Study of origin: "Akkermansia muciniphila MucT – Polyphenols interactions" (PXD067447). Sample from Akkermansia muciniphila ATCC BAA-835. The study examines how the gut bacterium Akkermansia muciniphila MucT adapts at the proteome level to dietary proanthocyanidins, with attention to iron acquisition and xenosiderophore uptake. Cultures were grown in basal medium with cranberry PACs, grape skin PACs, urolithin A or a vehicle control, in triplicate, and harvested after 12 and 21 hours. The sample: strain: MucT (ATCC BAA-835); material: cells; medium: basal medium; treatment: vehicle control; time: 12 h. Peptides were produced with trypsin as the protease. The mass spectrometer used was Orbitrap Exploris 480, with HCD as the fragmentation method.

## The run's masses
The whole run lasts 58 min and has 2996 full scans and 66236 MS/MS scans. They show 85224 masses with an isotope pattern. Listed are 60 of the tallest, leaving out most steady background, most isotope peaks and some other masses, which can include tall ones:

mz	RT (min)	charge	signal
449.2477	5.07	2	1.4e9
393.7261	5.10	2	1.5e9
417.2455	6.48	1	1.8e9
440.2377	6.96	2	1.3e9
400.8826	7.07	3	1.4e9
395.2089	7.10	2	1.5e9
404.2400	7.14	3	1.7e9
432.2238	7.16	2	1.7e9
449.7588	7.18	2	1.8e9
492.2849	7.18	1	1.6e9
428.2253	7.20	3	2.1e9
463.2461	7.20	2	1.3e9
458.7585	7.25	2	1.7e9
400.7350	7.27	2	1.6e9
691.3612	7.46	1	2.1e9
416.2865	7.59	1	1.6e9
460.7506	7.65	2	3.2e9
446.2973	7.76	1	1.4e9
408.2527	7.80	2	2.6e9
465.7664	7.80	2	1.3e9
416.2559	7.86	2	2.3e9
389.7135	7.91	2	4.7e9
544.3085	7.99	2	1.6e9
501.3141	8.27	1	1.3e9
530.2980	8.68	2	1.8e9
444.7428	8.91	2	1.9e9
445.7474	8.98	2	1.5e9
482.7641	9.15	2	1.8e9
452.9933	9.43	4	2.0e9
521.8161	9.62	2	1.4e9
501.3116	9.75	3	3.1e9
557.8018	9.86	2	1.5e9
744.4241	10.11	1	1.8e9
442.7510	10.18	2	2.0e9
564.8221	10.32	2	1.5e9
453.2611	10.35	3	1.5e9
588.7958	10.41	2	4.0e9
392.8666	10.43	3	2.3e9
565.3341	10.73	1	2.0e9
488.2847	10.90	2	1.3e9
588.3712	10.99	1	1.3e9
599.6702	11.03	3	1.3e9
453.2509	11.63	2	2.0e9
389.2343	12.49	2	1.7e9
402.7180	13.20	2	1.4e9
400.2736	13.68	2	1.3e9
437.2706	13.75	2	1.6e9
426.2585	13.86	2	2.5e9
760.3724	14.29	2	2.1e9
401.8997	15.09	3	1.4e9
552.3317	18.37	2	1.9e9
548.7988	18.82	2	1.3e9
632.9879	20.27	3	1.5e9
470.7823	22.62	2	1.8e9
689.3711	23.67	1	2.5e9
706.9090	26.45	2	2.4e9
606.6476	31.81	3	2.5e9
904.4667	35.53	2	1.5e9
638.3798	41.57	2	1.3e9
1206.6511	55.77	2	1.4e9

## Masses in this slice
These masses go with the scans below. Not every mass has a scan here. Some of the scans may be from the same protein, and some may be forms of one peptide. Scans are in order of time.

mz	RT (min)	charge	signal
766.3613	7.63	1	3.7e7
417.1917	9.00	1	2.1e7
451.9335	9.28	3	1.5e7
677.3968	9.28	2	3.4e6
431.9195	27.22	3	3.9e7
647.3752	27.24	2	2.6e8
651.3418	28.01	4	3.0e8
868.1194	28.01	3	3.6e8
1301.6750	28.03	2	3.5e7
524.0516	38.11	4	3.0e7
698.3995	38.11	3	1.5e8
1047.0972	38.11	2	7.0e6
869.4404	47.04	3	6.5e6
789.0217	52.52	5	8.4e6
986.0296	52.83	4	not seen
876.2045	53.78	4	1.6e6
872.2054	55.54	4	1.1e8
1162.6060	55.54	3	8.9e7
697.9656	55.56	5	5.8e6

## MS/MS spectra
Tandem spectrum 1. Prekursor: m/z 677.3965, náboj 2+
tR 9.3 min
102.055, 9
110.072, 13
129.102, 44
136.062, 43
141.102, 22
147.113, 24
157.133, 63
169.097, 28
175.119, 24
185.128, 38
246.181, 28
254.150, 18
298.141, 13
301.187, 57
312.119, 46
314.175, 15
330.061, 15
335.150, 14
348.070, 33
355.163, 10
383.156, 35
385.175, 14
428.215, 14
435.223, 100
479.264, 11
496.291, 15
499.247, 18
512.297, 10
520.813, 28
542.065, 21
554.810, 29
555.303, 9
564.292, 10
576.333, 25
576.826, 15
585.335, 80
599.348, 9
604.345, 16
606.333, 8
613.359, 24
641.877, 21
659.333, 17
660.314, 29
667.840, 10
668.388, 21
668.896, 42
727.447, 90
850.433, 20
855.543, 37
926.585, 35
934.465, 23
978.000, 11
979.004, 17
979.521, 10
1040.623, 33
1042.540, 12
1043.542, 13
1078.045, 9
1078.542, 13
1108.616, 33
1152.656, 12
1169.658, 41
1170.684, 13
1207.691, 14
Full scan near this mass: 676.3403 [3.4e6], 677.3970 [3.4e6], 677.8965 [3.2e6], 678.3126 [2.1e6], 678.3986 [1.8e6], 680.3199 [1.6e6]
Assigned peaks:
  147.113 y_1
  246.181 y_2
  727.447 y_6
  855.543 y_7
  926.585 y_8
  1040.623 y_9
  520.813 y_9²⁺
  1169.658 y_10
  585.335 y_10²⁺
  641.877 y_11²⁺
  185.128 b_2
  314.175 b_3
  428.215 b_4
  499.247 b_5
  1108.616 b_10
  554.810 b_10²⁺
  1207.691 b_11
  604.345 b_11²⁺
  129.102 y_1-H2O
  512.297 y_9-NH3²⁺
  576.333 y_10-H2O²⁺
  576.826 y_10-NH3²⁺
  157.133 a_2
  668.388 p-H2O²⁺
  102.055 immonium E
Candidate sequences:
  AIENAKPRVEVK, 99%
From: Small ribosomal subunit protein uS7 (rpsG, B2UMU3)

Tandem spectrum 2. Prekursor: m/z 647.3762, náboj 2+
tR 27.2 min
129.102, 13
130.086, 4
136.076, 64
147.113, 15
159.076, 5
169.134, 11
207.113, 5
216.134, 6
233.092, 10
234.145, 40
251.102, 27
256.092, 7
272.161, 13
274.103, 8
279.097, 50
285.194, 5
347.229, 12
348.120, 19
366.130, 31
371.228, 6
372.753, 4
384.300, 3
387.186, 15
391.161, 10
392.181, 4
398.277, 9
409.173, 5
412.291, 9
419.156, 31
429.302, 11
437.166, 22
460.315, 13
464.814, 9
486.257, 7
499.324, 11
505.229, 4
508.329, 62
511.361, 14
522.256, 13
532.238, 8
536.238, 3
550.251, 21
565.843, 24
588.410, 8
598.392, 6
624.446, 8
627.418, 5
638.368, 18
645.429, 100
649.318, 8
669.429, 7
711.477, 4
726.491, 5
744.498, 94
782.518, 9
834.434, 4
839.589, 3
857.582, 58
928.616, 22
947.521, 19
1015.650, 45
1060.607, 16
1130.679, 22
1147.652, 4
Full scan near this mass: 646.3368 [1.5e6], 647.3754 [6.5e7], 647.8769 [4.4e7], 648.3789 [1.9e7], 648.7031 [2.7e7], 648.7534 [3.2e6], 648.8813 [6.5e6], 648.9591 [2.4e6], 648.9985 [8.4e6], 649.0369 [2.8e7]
Assigned peaks:
  147.113 y_1
  234.145 y_2
  347.229 y_3
  460.315 y_4
  588.410 y_5
  645.429 y_6
  744.498 y_7
  372.753 y_7²⁺
  857.582 y_8
  928.616 y_9
  464.814 y_9²⁺
  1015.650 y_10
  508.329 y_10²⁺
  1130.679 y_11
  565.843 y_11²⁺
  279.097 b_2
  366.130 b_3
  437.166 b_4
  550.251 b_5
  649.318 b_6
  834.434 b_8
  947.521 b_9
  1060.607 b_10
  129.102 y_1-H2O
  130.086 y_1-NH3
  216.134 y_2-H2O
  627.418 y_6-H2O
  726.491 y_7-H2O
  499.324 y_10-H2O²⁺
  348.120 b_3-H2O
  419.156 b_4-H2O
  532.238 b_5-H2O
  251.102 a_2
  409.173 a_4
  522.256 a_5
  638.368 p-H2O²⁺
  159.076 int SA
  256.092 int DSA-H2O
  272.161 int SAL
  274.103 int DSA
  285.194 int VGK
  371.228 int SALV
  387.186 int DSAL
  398.277 int LVGK
  412.291 int GKLI
  136.076 immonium Y
Candidate sequences:
  YDSALVGKLISK, 99%
From: Small ribosomal subunit protein uS7 (rpsG, B2UMU3)

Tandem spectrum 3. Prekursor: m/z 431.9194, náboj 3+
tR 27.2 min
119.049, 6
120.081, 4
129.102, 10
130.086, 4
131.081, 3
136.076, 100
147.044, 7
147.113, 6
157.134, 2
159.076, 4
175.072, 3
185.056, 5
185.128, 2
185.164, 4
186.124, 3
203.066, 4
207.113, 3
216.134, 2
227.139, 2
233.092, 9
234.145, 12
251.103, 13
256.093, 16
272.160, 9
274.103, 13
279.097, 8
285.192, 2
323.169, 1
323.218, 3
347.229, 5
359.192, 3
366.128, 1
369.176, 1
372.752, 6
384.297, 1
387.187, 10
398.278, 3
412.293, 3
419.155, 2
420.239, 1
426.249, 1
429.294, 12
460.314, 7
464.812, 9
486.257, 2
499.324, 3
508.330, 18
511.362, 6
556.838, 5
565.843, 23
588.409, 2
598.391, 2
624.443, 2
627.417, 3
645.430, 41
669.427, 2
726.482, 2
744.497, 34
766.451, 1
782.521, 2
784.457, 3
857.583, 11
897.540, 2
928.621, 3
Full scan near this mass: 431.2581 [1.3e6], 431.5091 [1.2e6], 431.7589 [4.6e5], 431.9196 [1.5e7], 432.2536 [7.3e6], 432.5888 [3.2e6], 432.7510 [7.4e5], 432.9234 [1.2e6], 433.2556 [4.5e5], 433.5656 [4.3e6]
The same neutral mass as scan 2, in a different charge state and at about the same time. Recurring here: scan 2's y_6, y_7, y_7²⁺, y_8, y_9, y_9²⁺, y_10²⁺ and y_11²⁺.
Assigned peaks:
  147.113 y_1
  234.145 y_2
  347.229 y_3
  460.314 y_4
  588.409 y_5
  645.430 y_6
  323.218 y_6²⁺
  744.497 y_7
  372.752 y_7²⁺
  857.583 y_8
  429.294 y_8²⁺
  928.621 y_9
  464.812 y_9²⁺
  508.330 y_10²⁺
  565.843 y_11²⁺
  279.097 b_2
  366.128 b_3
  129.102 y_1-H2O
  130.086 y_1-NH3
  216.134 y_2-H2O
  627.417 y_6-H2O
  726.482 y_7-H2O
  499.324 y_10-H2O²⁺
  556.838 y_11-H2O²⁺
  419.155 b_4-H2O
  251.103 a_2
  131.081 int SA-CO
  157.134 int AL-CO
  159.076 int SA
  175.072 int DS-CO
  185.056 int DS-H2O
  185.128 int AL
  186.124 int GK
  203.066 int DS
  256.093 int DSA-H2O
  272.160 int SAL
  274.103 int DSA
  285.192 int VGK
  387.187 int DSAL
  398.278 int LVGK
  412.293 int GKLI
  136.076 immonium Y
Candidate sequences:
  YDSALVGKLISK, 99%
From: Small ribosomal subunit protein uS7 (rpsG, B2UMU3)

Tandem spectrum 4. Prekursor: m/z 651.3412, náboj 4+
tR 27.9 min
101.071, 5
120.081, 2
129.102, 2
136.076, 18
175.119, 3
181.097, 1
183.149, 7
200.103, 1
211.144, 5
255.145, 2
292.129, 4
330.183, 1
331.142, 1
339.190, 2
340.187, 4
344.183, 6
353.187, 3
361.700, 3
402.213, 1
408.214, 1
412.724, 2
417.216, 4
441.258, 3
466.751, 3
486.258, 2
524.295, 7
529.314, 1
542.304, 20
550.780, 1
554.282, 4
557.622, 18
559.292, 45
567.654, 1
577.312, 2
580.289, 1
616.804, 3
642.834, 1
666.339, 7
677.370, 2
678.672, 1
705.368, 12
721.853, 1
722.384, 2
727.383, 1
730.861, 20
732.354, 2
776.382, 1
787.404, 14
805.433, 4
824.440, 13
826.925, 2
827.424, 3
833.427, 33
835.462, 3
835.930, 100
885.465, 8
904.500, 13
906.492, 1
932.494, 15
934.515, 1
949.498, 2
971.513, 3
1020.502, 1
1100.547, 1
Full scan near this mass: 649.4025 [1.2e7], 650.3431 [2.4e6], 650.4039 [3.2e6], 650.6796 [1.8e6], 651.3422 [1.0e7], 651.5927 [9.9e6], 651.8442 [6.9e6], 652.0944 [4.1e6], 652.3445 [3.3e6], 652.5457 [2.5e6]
Assigned peaks:
  175.119 y_1
  577.312 y_5
  559.292 y_10²⁺
  616.804 y_11²⁺
  666.339 y_12²⁺
  730.861 y_13²⁺
  787.404 y_14²⁺
  835.930 y_15²⁺
  557.622 y_15³⁺
  885.465 y_16²⁺
  441.258 b_5
  542.304 b_6
  705.368 b_7
  353.187 b_7²⁺
  833.427 b_8
  417.216 b_8²⁺
  932.494 b_9
  466.751 b_9²⁺
  1100.547 y_10-NH3
  550.780 y_10-NH3²⁺
  721.853 y_13-H2O²⁺
  826.925 y_15-H2O²⁺
  120.081 b_2-NH3²⁺
  524.295 b_6-H2O
  344.183 b_7-H2O²⁺
  408.214 b_8-H2O²⁺
  677.370 a_7
  805.433 a_8
  904.500 a_9
  183.149 int PL-CO
  211.144 int PL
  292.129 int YQ
  340.187 int PLE
  554.282 int PLEVD
  101.071 immonium Q
  136.076 immonium Y
  827.424 y_15-H2O²⁺ isotope
Candidate sequences:
  RVGGATYQVPLEVDPARSESLAMR, 99%
From: Small ribosomal subunit protein uS7 (rpsG, B2UMU3)

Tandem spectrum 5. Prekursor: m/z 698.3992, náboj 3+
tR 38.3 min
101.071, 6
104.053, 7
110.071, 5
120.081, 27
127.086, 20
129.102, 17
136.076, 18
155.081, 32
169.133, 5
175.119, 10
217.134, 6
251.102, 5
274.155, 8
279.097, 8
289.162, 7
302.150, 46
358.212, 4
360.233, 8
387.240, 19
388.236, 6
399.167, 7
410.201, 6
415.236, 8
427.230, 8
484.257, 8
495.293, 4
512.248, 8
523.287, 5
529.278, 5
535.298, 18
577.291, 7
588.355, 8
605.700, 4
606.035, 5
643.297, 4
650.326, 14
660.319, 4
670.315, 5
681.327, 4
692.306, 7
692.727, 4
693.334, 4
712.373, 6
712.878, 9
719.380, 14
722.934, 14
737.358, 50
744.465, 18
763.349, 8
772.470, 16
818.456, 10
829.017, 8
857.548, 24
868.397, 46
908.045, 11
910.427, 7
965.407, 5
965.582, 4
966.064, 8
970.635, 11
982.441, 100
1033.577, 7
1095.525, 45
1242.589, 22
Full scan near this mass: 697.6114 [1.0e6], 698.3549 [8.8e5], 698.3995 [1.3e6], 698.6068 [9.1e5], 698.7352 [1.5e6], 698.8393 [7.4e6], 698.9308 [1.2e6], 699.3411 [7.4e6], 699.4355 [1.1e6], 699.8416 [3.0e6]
Relative to scan 2, the neutral mass is about 799.44 Da heavier. The peaks in common include scan 2's b_2. Moved by the same mass, divided by the ion's charge: that scan's y_2 to 1033.577 (y_9 here), y_7²⁺ to 772.470 (y_14²⁺ here), y_10²⁺ to 908.045 (y_17²⁺ here).
Assigned peaks:
  175.119 y_1
  360.233 y_3
  588.355 y_5
  719.380 y_6
  818.456 y_7
  1033.577 y_9
  722.934 y_13²⁺
  772.470 y_14²⁺
  829.017 y_15²⁺
  908.045 y_17²⁺
  605.700 y_17³⁺
  279.097 b_2
  251.102 a_2
  692.727 p-NH3³⁺
  104.053 immonium M
  136.076 immonium Y
  606.035 y_17³⁺ isotope
Candidate sequences:
  YDSALVGKLISKVMLDGKR, 99%
From: Small ribosomal subunit protein uS7 (rpsG, B2UMU3)
Looks chimeric with: GPFLNMSDFVNR, charge 2, m/z 698.84; its peaks: b_2 155.081, y_2 289.162, b_3 302.150, b_4 415.236, b_5 529.278, y_4 535.298, y_5 650.326, b_6 660.319, y_6 737.358, y_7 868.397, y_8 982.441, y_9 1095.525, y_10 1242.589

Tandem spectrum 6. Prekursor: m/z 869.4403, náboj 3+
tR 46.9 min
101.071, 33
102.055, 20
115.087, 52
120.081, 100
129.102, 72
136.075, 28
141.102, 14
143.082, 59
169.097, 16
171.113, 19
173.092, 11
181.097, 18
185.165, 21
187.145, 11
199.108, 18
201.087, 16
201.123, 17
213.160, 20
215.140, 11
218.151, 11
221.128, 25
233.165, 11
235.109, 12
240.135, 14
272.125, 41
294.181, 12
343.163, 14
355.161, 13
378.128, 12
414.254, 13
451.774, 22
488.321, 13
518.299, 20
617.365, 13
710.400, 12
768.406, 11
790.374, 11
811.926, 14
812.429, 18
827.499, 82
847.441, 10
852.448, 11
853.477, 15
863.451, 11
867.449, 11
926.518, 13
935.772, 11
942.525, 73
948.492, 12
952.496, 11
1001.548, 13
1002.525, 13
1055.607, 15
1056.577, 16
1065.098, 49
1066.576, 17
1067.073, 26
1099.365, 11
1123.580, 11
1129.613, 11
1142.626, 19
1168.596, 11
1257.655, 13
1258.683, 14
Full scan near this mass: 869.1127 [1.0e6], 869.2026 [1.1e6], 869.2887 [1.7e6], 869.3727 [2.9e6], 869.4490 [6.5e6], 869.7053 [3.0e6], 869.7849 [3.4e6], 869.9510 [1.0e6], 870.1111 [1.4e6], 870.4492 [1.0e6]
Assigned peaks:
  488.321 y_4
  617.365 y_5
  827.499 y_7
  414.254 y_7²⁺
  942.525 y_8
  1055.607 y_9
  1142.626 y_10
  1257.655 y_11
  213.160 b_2
  518.299 b_5
  948.492 b_9
  185.165 a_2
  863.451 p-H2O³⁺
  102.055 immonium E
  136.075 immonium Y
Candidate sequences:
  IVYAAIDMANEGTDSIDPLEVITR, 90%
From: Small ribosomal subunit protein uS7 (rpsG, B2UMU3)

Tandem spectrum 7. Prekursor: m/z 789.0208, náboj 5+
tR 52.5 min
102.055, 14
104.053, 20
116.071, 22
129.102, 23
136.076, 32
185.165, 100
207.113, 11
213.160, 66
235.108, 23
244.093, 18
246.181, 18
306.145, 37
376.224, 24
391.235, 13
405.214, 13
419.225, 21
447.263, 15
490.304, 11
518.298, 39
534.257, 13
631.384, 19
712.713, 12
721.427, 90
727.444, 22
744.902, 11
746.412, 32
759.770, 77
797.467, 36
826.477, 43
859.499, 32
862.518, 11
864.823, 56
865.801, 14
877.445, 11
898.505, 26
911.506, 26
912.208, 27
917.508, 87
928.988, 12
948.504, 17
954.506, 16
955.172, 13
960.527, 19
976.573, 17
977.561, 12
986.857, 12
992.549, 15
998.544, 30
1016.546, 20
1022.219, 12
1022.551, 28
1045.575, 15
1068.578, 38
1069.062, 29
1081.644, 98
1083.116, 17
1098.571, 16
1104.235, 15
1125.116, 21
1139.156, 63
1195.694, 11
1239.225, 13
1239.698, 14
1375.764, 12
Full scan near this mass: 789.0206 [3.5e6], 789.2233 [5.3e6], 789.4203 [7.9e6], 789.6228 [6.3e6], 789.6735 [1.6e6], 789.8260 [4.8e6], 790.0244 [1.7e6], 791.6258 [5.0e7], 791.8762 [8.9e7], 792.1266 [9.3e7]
Compared with scan 6, the neutral mass is about 1334.77 Da heavier. Shared peaks include that scan's b_2, b_5 and b_9. Shifted by that mass, divided by the ion's charge: scan 6's y_7²⁺ to 1081.644 (y_19²⁺ here).
Assigned peaks:
  246.181 y_2
  727.444 y_6
  862.518 y_15²⁺
  976.573 y_17²⁺
  1081.644 y_19²⁺
  721.427 y_19³⁺
  1139.156 y_20²⁺
  759.770 y_20³⁺
  1195.694 y_21²⁺
  797.467 y_21³⁺
  1239.225 y_22²⁺
  826.477 y_22³⁺
  864.823 y_23³⁺
  898.505 y_24³⁺
  1375.764 y_25²⁺
  917.508 y_25³⁺
  960.527 y_26³⁺
  998.544 y_27³⁺
  1022.219 y_28³⁺
  1104.235 y_30³⁺
  213.160 b_2
  376.224 b_3
  447.263 b_4
  518.298 b_5
  631.384 b_6
  746.412 b_7
  877.445 b_8
  948.504 b_9
  129.102 y_1-H2O
  185.165 a_2
  490.304 a_5
  207.113 int YA-CO
  235.108 int YA
  244.093 int NE
  306.145 int YAA
  405.214 int VYAA
  102.055 immonium E
  104.053 immonium M
  136.076 immonium Y
  1022.551 y_28³⁺ isotope
Candidate sequences:
  IVYAAIDMANEGTDSIDPLEVITRAIENAKPRVEVK, 99%
From: Small ribosomal subunit protein uS7 (rpsG, B2UMU3)

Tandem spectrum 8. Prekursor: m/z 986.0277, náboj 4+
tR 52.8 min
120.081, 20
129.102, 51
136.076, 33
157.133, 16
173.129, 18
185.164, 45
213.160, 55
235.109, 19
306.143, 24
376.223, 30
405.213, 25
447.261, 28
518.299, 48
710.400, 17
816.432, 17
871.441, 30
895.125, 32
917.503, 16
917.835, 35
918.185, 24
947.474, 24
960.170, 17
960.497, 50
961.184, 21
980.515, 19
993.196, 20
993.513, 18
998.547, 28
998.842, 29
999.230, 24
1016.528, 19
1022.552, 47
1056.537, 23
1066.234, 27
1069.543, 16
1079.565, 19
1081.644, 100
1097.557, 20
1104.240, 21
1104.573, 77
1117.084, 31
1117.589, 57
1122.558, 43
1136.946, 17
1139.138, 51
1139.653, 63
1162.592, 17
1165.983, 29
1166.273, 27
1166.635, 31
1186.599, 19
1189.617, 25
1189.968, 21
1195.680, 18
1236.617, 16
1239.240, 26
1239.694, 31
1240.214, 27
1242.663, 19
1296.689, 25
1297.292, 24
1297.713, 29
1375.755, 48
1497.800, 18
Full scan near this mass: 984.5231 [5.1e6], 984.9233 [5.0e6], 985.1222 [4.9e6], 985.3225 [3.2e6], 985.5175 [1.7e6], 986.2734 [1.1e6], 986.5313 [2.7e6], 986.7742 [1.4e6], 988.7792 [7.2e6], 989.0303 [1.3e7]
The same neutral mass as scan 7, at another charge and at about the same time. The peaks in common include scan 7's b_5, y_19²⁺, y_20²⁺, y_21²⁺, y_25²⁺, y_25³⁺, y_27³⁺ and y_30³⁺.
Assigned peaks:
  1081.644 y_19²⁺
  1139.138 y_20²⁺
  1195.680 y_21²⁺
  1375.755 y_25²⁺
  917.503 y_25³⁺
  998.547 y_27³⁺
  1104.240 y_30³⁺
  213.160 b_2
  376.223 b_3
  447.261 b_4
  518.299 b_5
  1104.573 b_31³⁺
  1189.617 b_33³⁺
  129.102 y_1-H2O
  185.164 a_2
  306.143 int YAA
  405.213 int VYAA
  136.076 immonium Y
  917.835 y_25³⁺ isotope
Candidate sequences:
  IVYAAIDMANEGTDSIDPLEVITRAIENAKPRVEVK, 90%
From: Small ribosomal subunit protein uS7 (rpsG, B2UMU3)

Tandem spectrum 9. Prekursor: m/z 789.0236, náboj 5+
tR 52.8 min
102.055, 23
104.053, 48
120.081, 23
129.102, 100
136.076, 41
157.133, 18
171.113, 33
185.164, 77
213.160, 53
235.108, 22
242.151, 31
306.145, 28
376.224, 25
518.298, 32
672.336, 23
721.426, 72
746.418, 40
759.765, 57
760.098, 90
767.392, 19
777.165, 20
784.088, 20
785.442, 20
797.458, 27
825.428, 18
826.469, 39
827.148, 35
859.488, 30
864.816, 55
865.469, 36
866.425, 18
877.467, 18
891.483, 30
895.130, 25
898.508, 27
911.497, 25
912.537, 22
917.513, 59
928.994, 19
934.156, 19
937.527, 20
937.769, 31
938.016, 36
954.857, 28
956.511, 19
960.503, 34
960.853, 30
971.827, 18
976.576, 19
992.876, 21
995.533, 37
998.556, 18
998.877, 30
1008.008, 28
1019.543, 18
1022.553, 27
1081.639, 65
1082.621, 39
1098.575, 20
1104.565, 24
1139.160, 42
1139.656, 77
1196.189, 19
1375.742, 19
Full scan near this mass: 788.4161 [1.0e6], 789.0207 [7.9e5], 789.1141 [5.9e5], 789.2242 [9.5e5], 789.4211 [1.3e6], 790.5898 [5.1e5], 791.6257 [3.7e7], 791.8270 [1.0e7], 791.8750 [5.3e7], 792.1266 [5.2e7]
Same neutral mass as scan 8, in a different charge state and at about the same time. The peaks in common include scan 8's b_2, b_3, b_5, b_31³⁺, y_19²⁺, y_20²⁺, y_25²⁺ and y_25³⁺.
Assigned peaks:
  976.576 y_17²⁺
  1081.639 y_19²⁺
  721.426 y_19³⁺
  1139.160 y_20²⁺
  759.765 y_20³⁺
  797.458 y_21³⁺
  826.469 y_22³⁺
  864.816 y_23³⁺
  898.508 y_24³⁺
  1375.742 y_25²⁺
  917.513 y_25³⁺
  960.503 y_26³⁺
  213.160 b_2
  376.224 b_3
  518.298 b_5
  746.418 b_7
  1104.565 b_31³⁺
  129.102 y_1-H2O
  185.164 a_2
  306.145 int YAA
  102.055 immonium E
  104.053 immonium M
  136.076 immonium Y
  760.098 y_20³⁺ isotope
  1139.656 y_20²⁺ isotope
Candidate sequences:
  IVYAAIDMANEGTDSIDPLEVITRAIENAKPRVEVK, 90%
From: Small ribosomal subunit protein uS7 (rpsG, B2UMU3)

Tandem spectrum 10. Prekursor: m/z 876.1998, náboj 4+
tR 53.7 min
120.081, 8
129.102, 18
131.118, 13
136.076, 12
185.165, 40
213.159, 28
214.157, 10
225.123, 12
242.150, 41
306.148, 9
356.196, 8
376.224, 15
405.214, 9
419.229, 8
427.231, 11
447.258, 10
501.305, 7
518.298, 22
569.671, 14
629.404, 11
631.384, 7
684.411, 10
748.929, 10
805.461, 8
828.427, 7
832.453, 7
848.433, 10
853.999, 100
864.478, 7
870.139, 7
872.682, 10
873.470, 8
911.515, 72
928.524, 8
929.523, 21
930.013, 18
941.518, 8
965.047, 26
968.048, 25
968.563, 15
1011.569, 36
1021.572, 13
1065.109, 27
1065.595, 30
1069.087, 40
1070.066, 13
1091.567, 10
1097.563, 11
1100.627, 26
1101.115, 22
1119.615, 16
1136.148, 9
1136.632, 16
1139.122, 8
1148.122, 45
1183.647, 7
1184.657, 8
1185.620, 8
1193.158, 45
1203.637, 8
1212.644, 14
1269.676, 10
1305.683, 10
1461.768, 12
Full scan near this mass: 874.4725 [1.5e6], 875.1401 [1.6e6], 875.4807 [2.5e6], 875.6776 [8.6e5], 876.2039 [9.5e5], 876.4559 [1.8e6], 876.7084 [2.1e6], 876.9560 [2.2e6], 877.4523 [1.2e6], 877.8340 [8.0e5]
Against scan 7, this peptide measures about 439.30 Da lighter. Shared peaks include scan 7's b_2, b_3, b_4, b_5 and b_6.
Assigned peaks:
  684.411 y_12²⁺
  748.929 y_13²⁺
  853.999 y_15²⁺
  569.671 y_15³⁺
  911.515 y_16²⁺
  968.048 y_17²⁺
  1011.569 y_18²⁺
  1069.087 y_19²⁺
  1119.615 y_20²⁺
  1148.122 y_21²⁺
  1212.644 y_22²⁺
  1269.676 y_23²⁺
  213.159 b_2
  376.224 b_3
  447.258 b_4
  518.298 b_5
  631.384 b_6
  1139.122 y_21-H2O²⁺
  1203.637 y_22-H2O²⁺
  185.165 a_2
  405.214 int VYAA
  419.229 int YAAI
  136.076 immonium Y
Candidate sequences:
  IVYAAIDM(ox)ANEGTDSIDPLEVITRAIENAKPR, 99%
From: Small ribosomal subunit protein uS7 (rpsG, B2UMU3)

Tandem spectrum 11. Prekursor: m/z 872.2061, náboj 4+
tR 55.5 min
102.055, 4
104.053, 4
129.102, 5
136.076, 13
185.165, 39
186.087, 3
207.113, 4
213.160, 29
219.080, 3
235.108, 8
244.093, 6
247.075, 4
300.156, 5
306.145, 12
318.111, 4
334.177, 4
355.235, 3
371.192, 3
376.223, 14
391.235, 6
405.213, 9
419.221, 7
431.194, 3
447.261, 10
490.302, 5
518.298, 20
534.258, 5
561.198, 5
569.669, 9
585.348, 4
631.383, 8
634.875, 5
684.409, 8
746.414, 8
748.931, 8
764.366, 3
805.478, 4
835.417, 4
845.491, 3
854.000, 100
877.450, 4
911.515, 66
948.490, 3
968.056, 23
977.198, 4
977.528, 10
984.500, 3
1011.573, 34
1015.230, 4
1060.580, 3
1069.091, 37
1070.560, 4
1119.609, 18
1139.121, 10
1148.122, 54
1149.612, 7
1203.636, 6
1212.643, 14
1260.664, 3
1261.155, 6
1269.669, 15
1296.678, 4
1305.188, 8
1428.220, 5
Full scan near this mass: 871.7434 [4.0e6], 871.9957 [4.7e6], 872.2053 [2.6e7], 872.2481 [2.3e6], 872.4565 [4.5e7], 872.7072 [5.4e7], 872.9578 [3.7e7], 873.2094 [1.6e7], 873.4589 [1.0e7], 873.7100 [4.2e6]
Compared with scan 10, the neutral mass is about 15.97 Da lighter. Recurring here: scan 10's y_16²⁺, y_17²⁺, y_18²⁺, y_19²⁺, y_20²⁺, y_21²⁺, y_22²⁺ and y_23²⁺.
Assigned peaks:
  585.348 y_5
  634.875 y_11²⁺
  684.409 y_12²⁺
  748.931 y_13²⁺
  805.478 y_14²⁺
  854.000 y_15²⁺
  569.669 y_15³⁺
  911.515 y_16²⁺
  968.056 y_17²⁺
  1011.573 y_18²⁺
  1069.091 y_19²⁺
  1119.609 y_20²⁺
  1148.122 y_21²⁺
  1212.643 y_22²⁺
  1269.669 y_23²⁺
  1305.188 y_24²⁺
  1428.220 y_26²⁺
  213.160 b_2
  376.223 b_3
  447.261 b_4
  518.298 b_5
  631.383 b_6
  746.414 b_7
  877.450 b_8
  948.490 b_9
  845.491 y_15-NH3²⁺
  1060.580 y_19-NH3²⁺
  1139.121 y_21-H2O²⁺
  1203.636 y_22-H2O²⁺
  1260.664 y_23-H2O²⁺
  1261.155 y_23-NH3²⁺
  1296.678 y_24-NH3²⁺
  185.165 a_2
  490.302 a_5
  186.087 int AN
  207.113 int YA-CO
  219.080 int DM-CO
  235.108 int YA
  244.093 int NE
  247.075 int DM
  300.156 int AID
  306.145 int YAA
  318.111 int DMA
  334.177 int VYA
  371.192 int AAID
  405.213 int VYAA
  431.194 int AIDM
  102.055 immonium E
  104.053 immonium M
  136.076 immonium Y
Candidate sequences:
  IVYAAIDMANEGTDSIDPLEVITRAIENAKPR, 99%
From: Small ribosomal subunit protein uS7 (rpsG, B2UMU3)

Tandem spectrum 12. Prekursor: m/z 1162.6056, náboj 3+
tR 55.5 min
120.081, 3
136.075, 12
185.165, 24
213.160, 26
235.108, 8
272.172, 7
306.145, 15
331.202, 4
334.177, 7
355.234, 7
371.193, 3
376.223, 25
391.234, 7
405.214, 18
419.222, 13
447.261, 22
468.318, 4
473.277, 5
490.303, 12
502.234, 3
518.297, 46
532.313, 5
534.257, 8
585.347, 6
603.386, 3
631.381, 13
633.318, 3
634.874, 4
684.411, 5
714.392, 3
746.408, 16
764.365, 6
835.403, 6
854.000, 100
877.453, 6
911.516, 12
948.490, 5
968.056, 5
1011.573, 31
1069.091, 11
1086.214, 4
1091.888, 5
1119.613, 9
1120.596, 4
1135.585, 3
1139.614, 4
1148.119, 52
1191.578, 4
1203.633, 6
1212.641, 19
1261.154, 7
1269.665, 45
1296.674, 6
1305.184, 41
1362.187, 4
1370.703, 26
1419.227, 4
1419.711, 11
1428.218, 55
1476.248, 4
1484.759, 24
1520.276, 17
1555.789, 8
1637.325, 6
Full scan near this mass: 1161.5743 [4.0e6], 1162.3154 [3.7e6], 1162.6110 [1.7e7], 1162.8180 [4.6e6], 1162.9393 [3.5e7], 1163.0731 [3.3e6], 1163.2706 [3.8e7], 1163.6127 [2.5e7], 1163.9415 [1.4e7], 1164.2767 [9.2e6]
The same neutral mass as scan 11, at another charge and at about the same time. Recurring here: scan 11's y_18²⁺, y_19²⁺, y_20²⁺, y_21²⁺, y_22²⁺, y_23²⁺, y_24²⁺ and y_26²⁺.
Assigned peaks:
  272.172 y_2
  585.347 y_5
  714.392 y_6
  634.874 y_11²⁺
  684.411 y_12²⁺
  854.000 y_15²⁺
  911.516 y_16²⁺
  968.056 y_17²⁺
  1011.573 y_18²⁺
  1069.091 y_19²⁺
  1119.613 y_20²⁺
  1148.119 y_21²⁺
  1212.641 y_22²⁺
  1269.665 y_23²⁺
  1305.184 y_24²⁺
  1370.703 y_25²⁺
  1428.218 y_26²⁺
  1484.759 y_27²⁺
  1520.276 y_28²⁺
  1555.789 y_29²⁺
  1637.325 y_30²⁺
  1091.888 y_30³⁺
  213.160 b_2
  376.223 b_3
  447.261 b_4
  518.297 b_5
  631.381 b_6
  746.408 b_7
  877.453 b_8
  948.490 b_9
  1191.578 b_11
  1139.614 y_21-NH3²⁺
  1203.633 y_22-H2O²⁺
  1261.154 y_23-NH3²⁺
  1296.674 y_24-NH3²⁺
  1362.187 y_25-NH3²⁺
  1419.711 y_26-NH3²⁺
  1476.248 y_27-NH3²⁺
  185.165 a_2
  490.303 a_5
  603.386 a_6
  235.108 int YA
  306.145 int YAA
  334.177 int VYA
  371.193 int AAID
  405.214 int VYAA
  136.075 immonium Y
Candidate sequences:
  IVYAAIDMANEGTDSIDPLEVITRAIENAKPR, 99%
From: Small ribosomal subunit protein uS7 (rpsG, B2UMU3)

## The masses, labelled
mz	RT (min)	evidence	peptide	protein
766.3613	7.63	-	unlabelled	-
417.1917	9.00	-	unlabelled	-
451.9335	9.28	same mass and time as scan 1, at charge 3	AIENAKPRVEVK	rpsG
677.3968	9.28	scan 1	AIENAKPRVEVK	rpsG
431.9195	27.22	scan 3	YDSALVGKLISK	rpsG
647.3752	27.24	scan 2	YDSALVGKLISK	rpsG
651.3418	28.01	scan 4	RVGGATYQVPLEVDPARSESLAMR	rpsG
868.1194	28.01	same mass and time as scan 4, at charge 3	RVGGATYQVPLEVDPARSESLAMR	rpsG
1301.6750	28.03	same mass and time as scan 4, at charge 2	RVGGATYQVPLEVDPARSESLAMR	rpsG
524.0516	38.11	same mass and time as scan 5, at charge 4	YDSALVGKLISKVMLDGKR	rpsG
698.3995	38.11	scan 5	YDSALVGKLISKVMLDGKR	rpsG
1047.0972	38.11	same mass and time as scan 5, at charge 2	YDSALVGKLISKVMLDGKR	rpsG
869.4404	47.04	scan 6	IVYAAIDMANEGTDSIDPLEVITR	rpsG
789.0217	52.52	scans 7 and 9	IVYAAIDMANEGTDSIDPLEVITRAIENAKPRVEVK	rpsG
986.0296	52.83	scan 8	IVYAAIDMANEGTDSIDPLEVITRAIENAKPRVEVK	rpsG
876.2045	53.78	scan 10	IVYAAIDM(ox)ANEGTDSIDPLEVITRAIENAKPR	rpsG
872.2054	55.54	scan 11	IVYAAIDMANEGTDSIDPLEVITRAIENAKPR	rpsG
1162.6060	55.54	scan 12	IVYAAIDMANEGTDSIDPLEVITRAIENAKPR	rpsG
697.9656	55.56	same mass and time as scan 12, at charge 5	IVYAAIDMANEGTDSIDPLEVITRAIENAKPR	rpsG

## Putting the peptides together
- Scans 1, 2, 3, 4, 5, 6, 7, 8, 9, 10, 11 and 12: 7 peptides of Small ribosomal subunit protein uS7 (rpsG, B2UMU3). These scans cover residues 18-36, 42-77 and 80-103 of its 157 residues.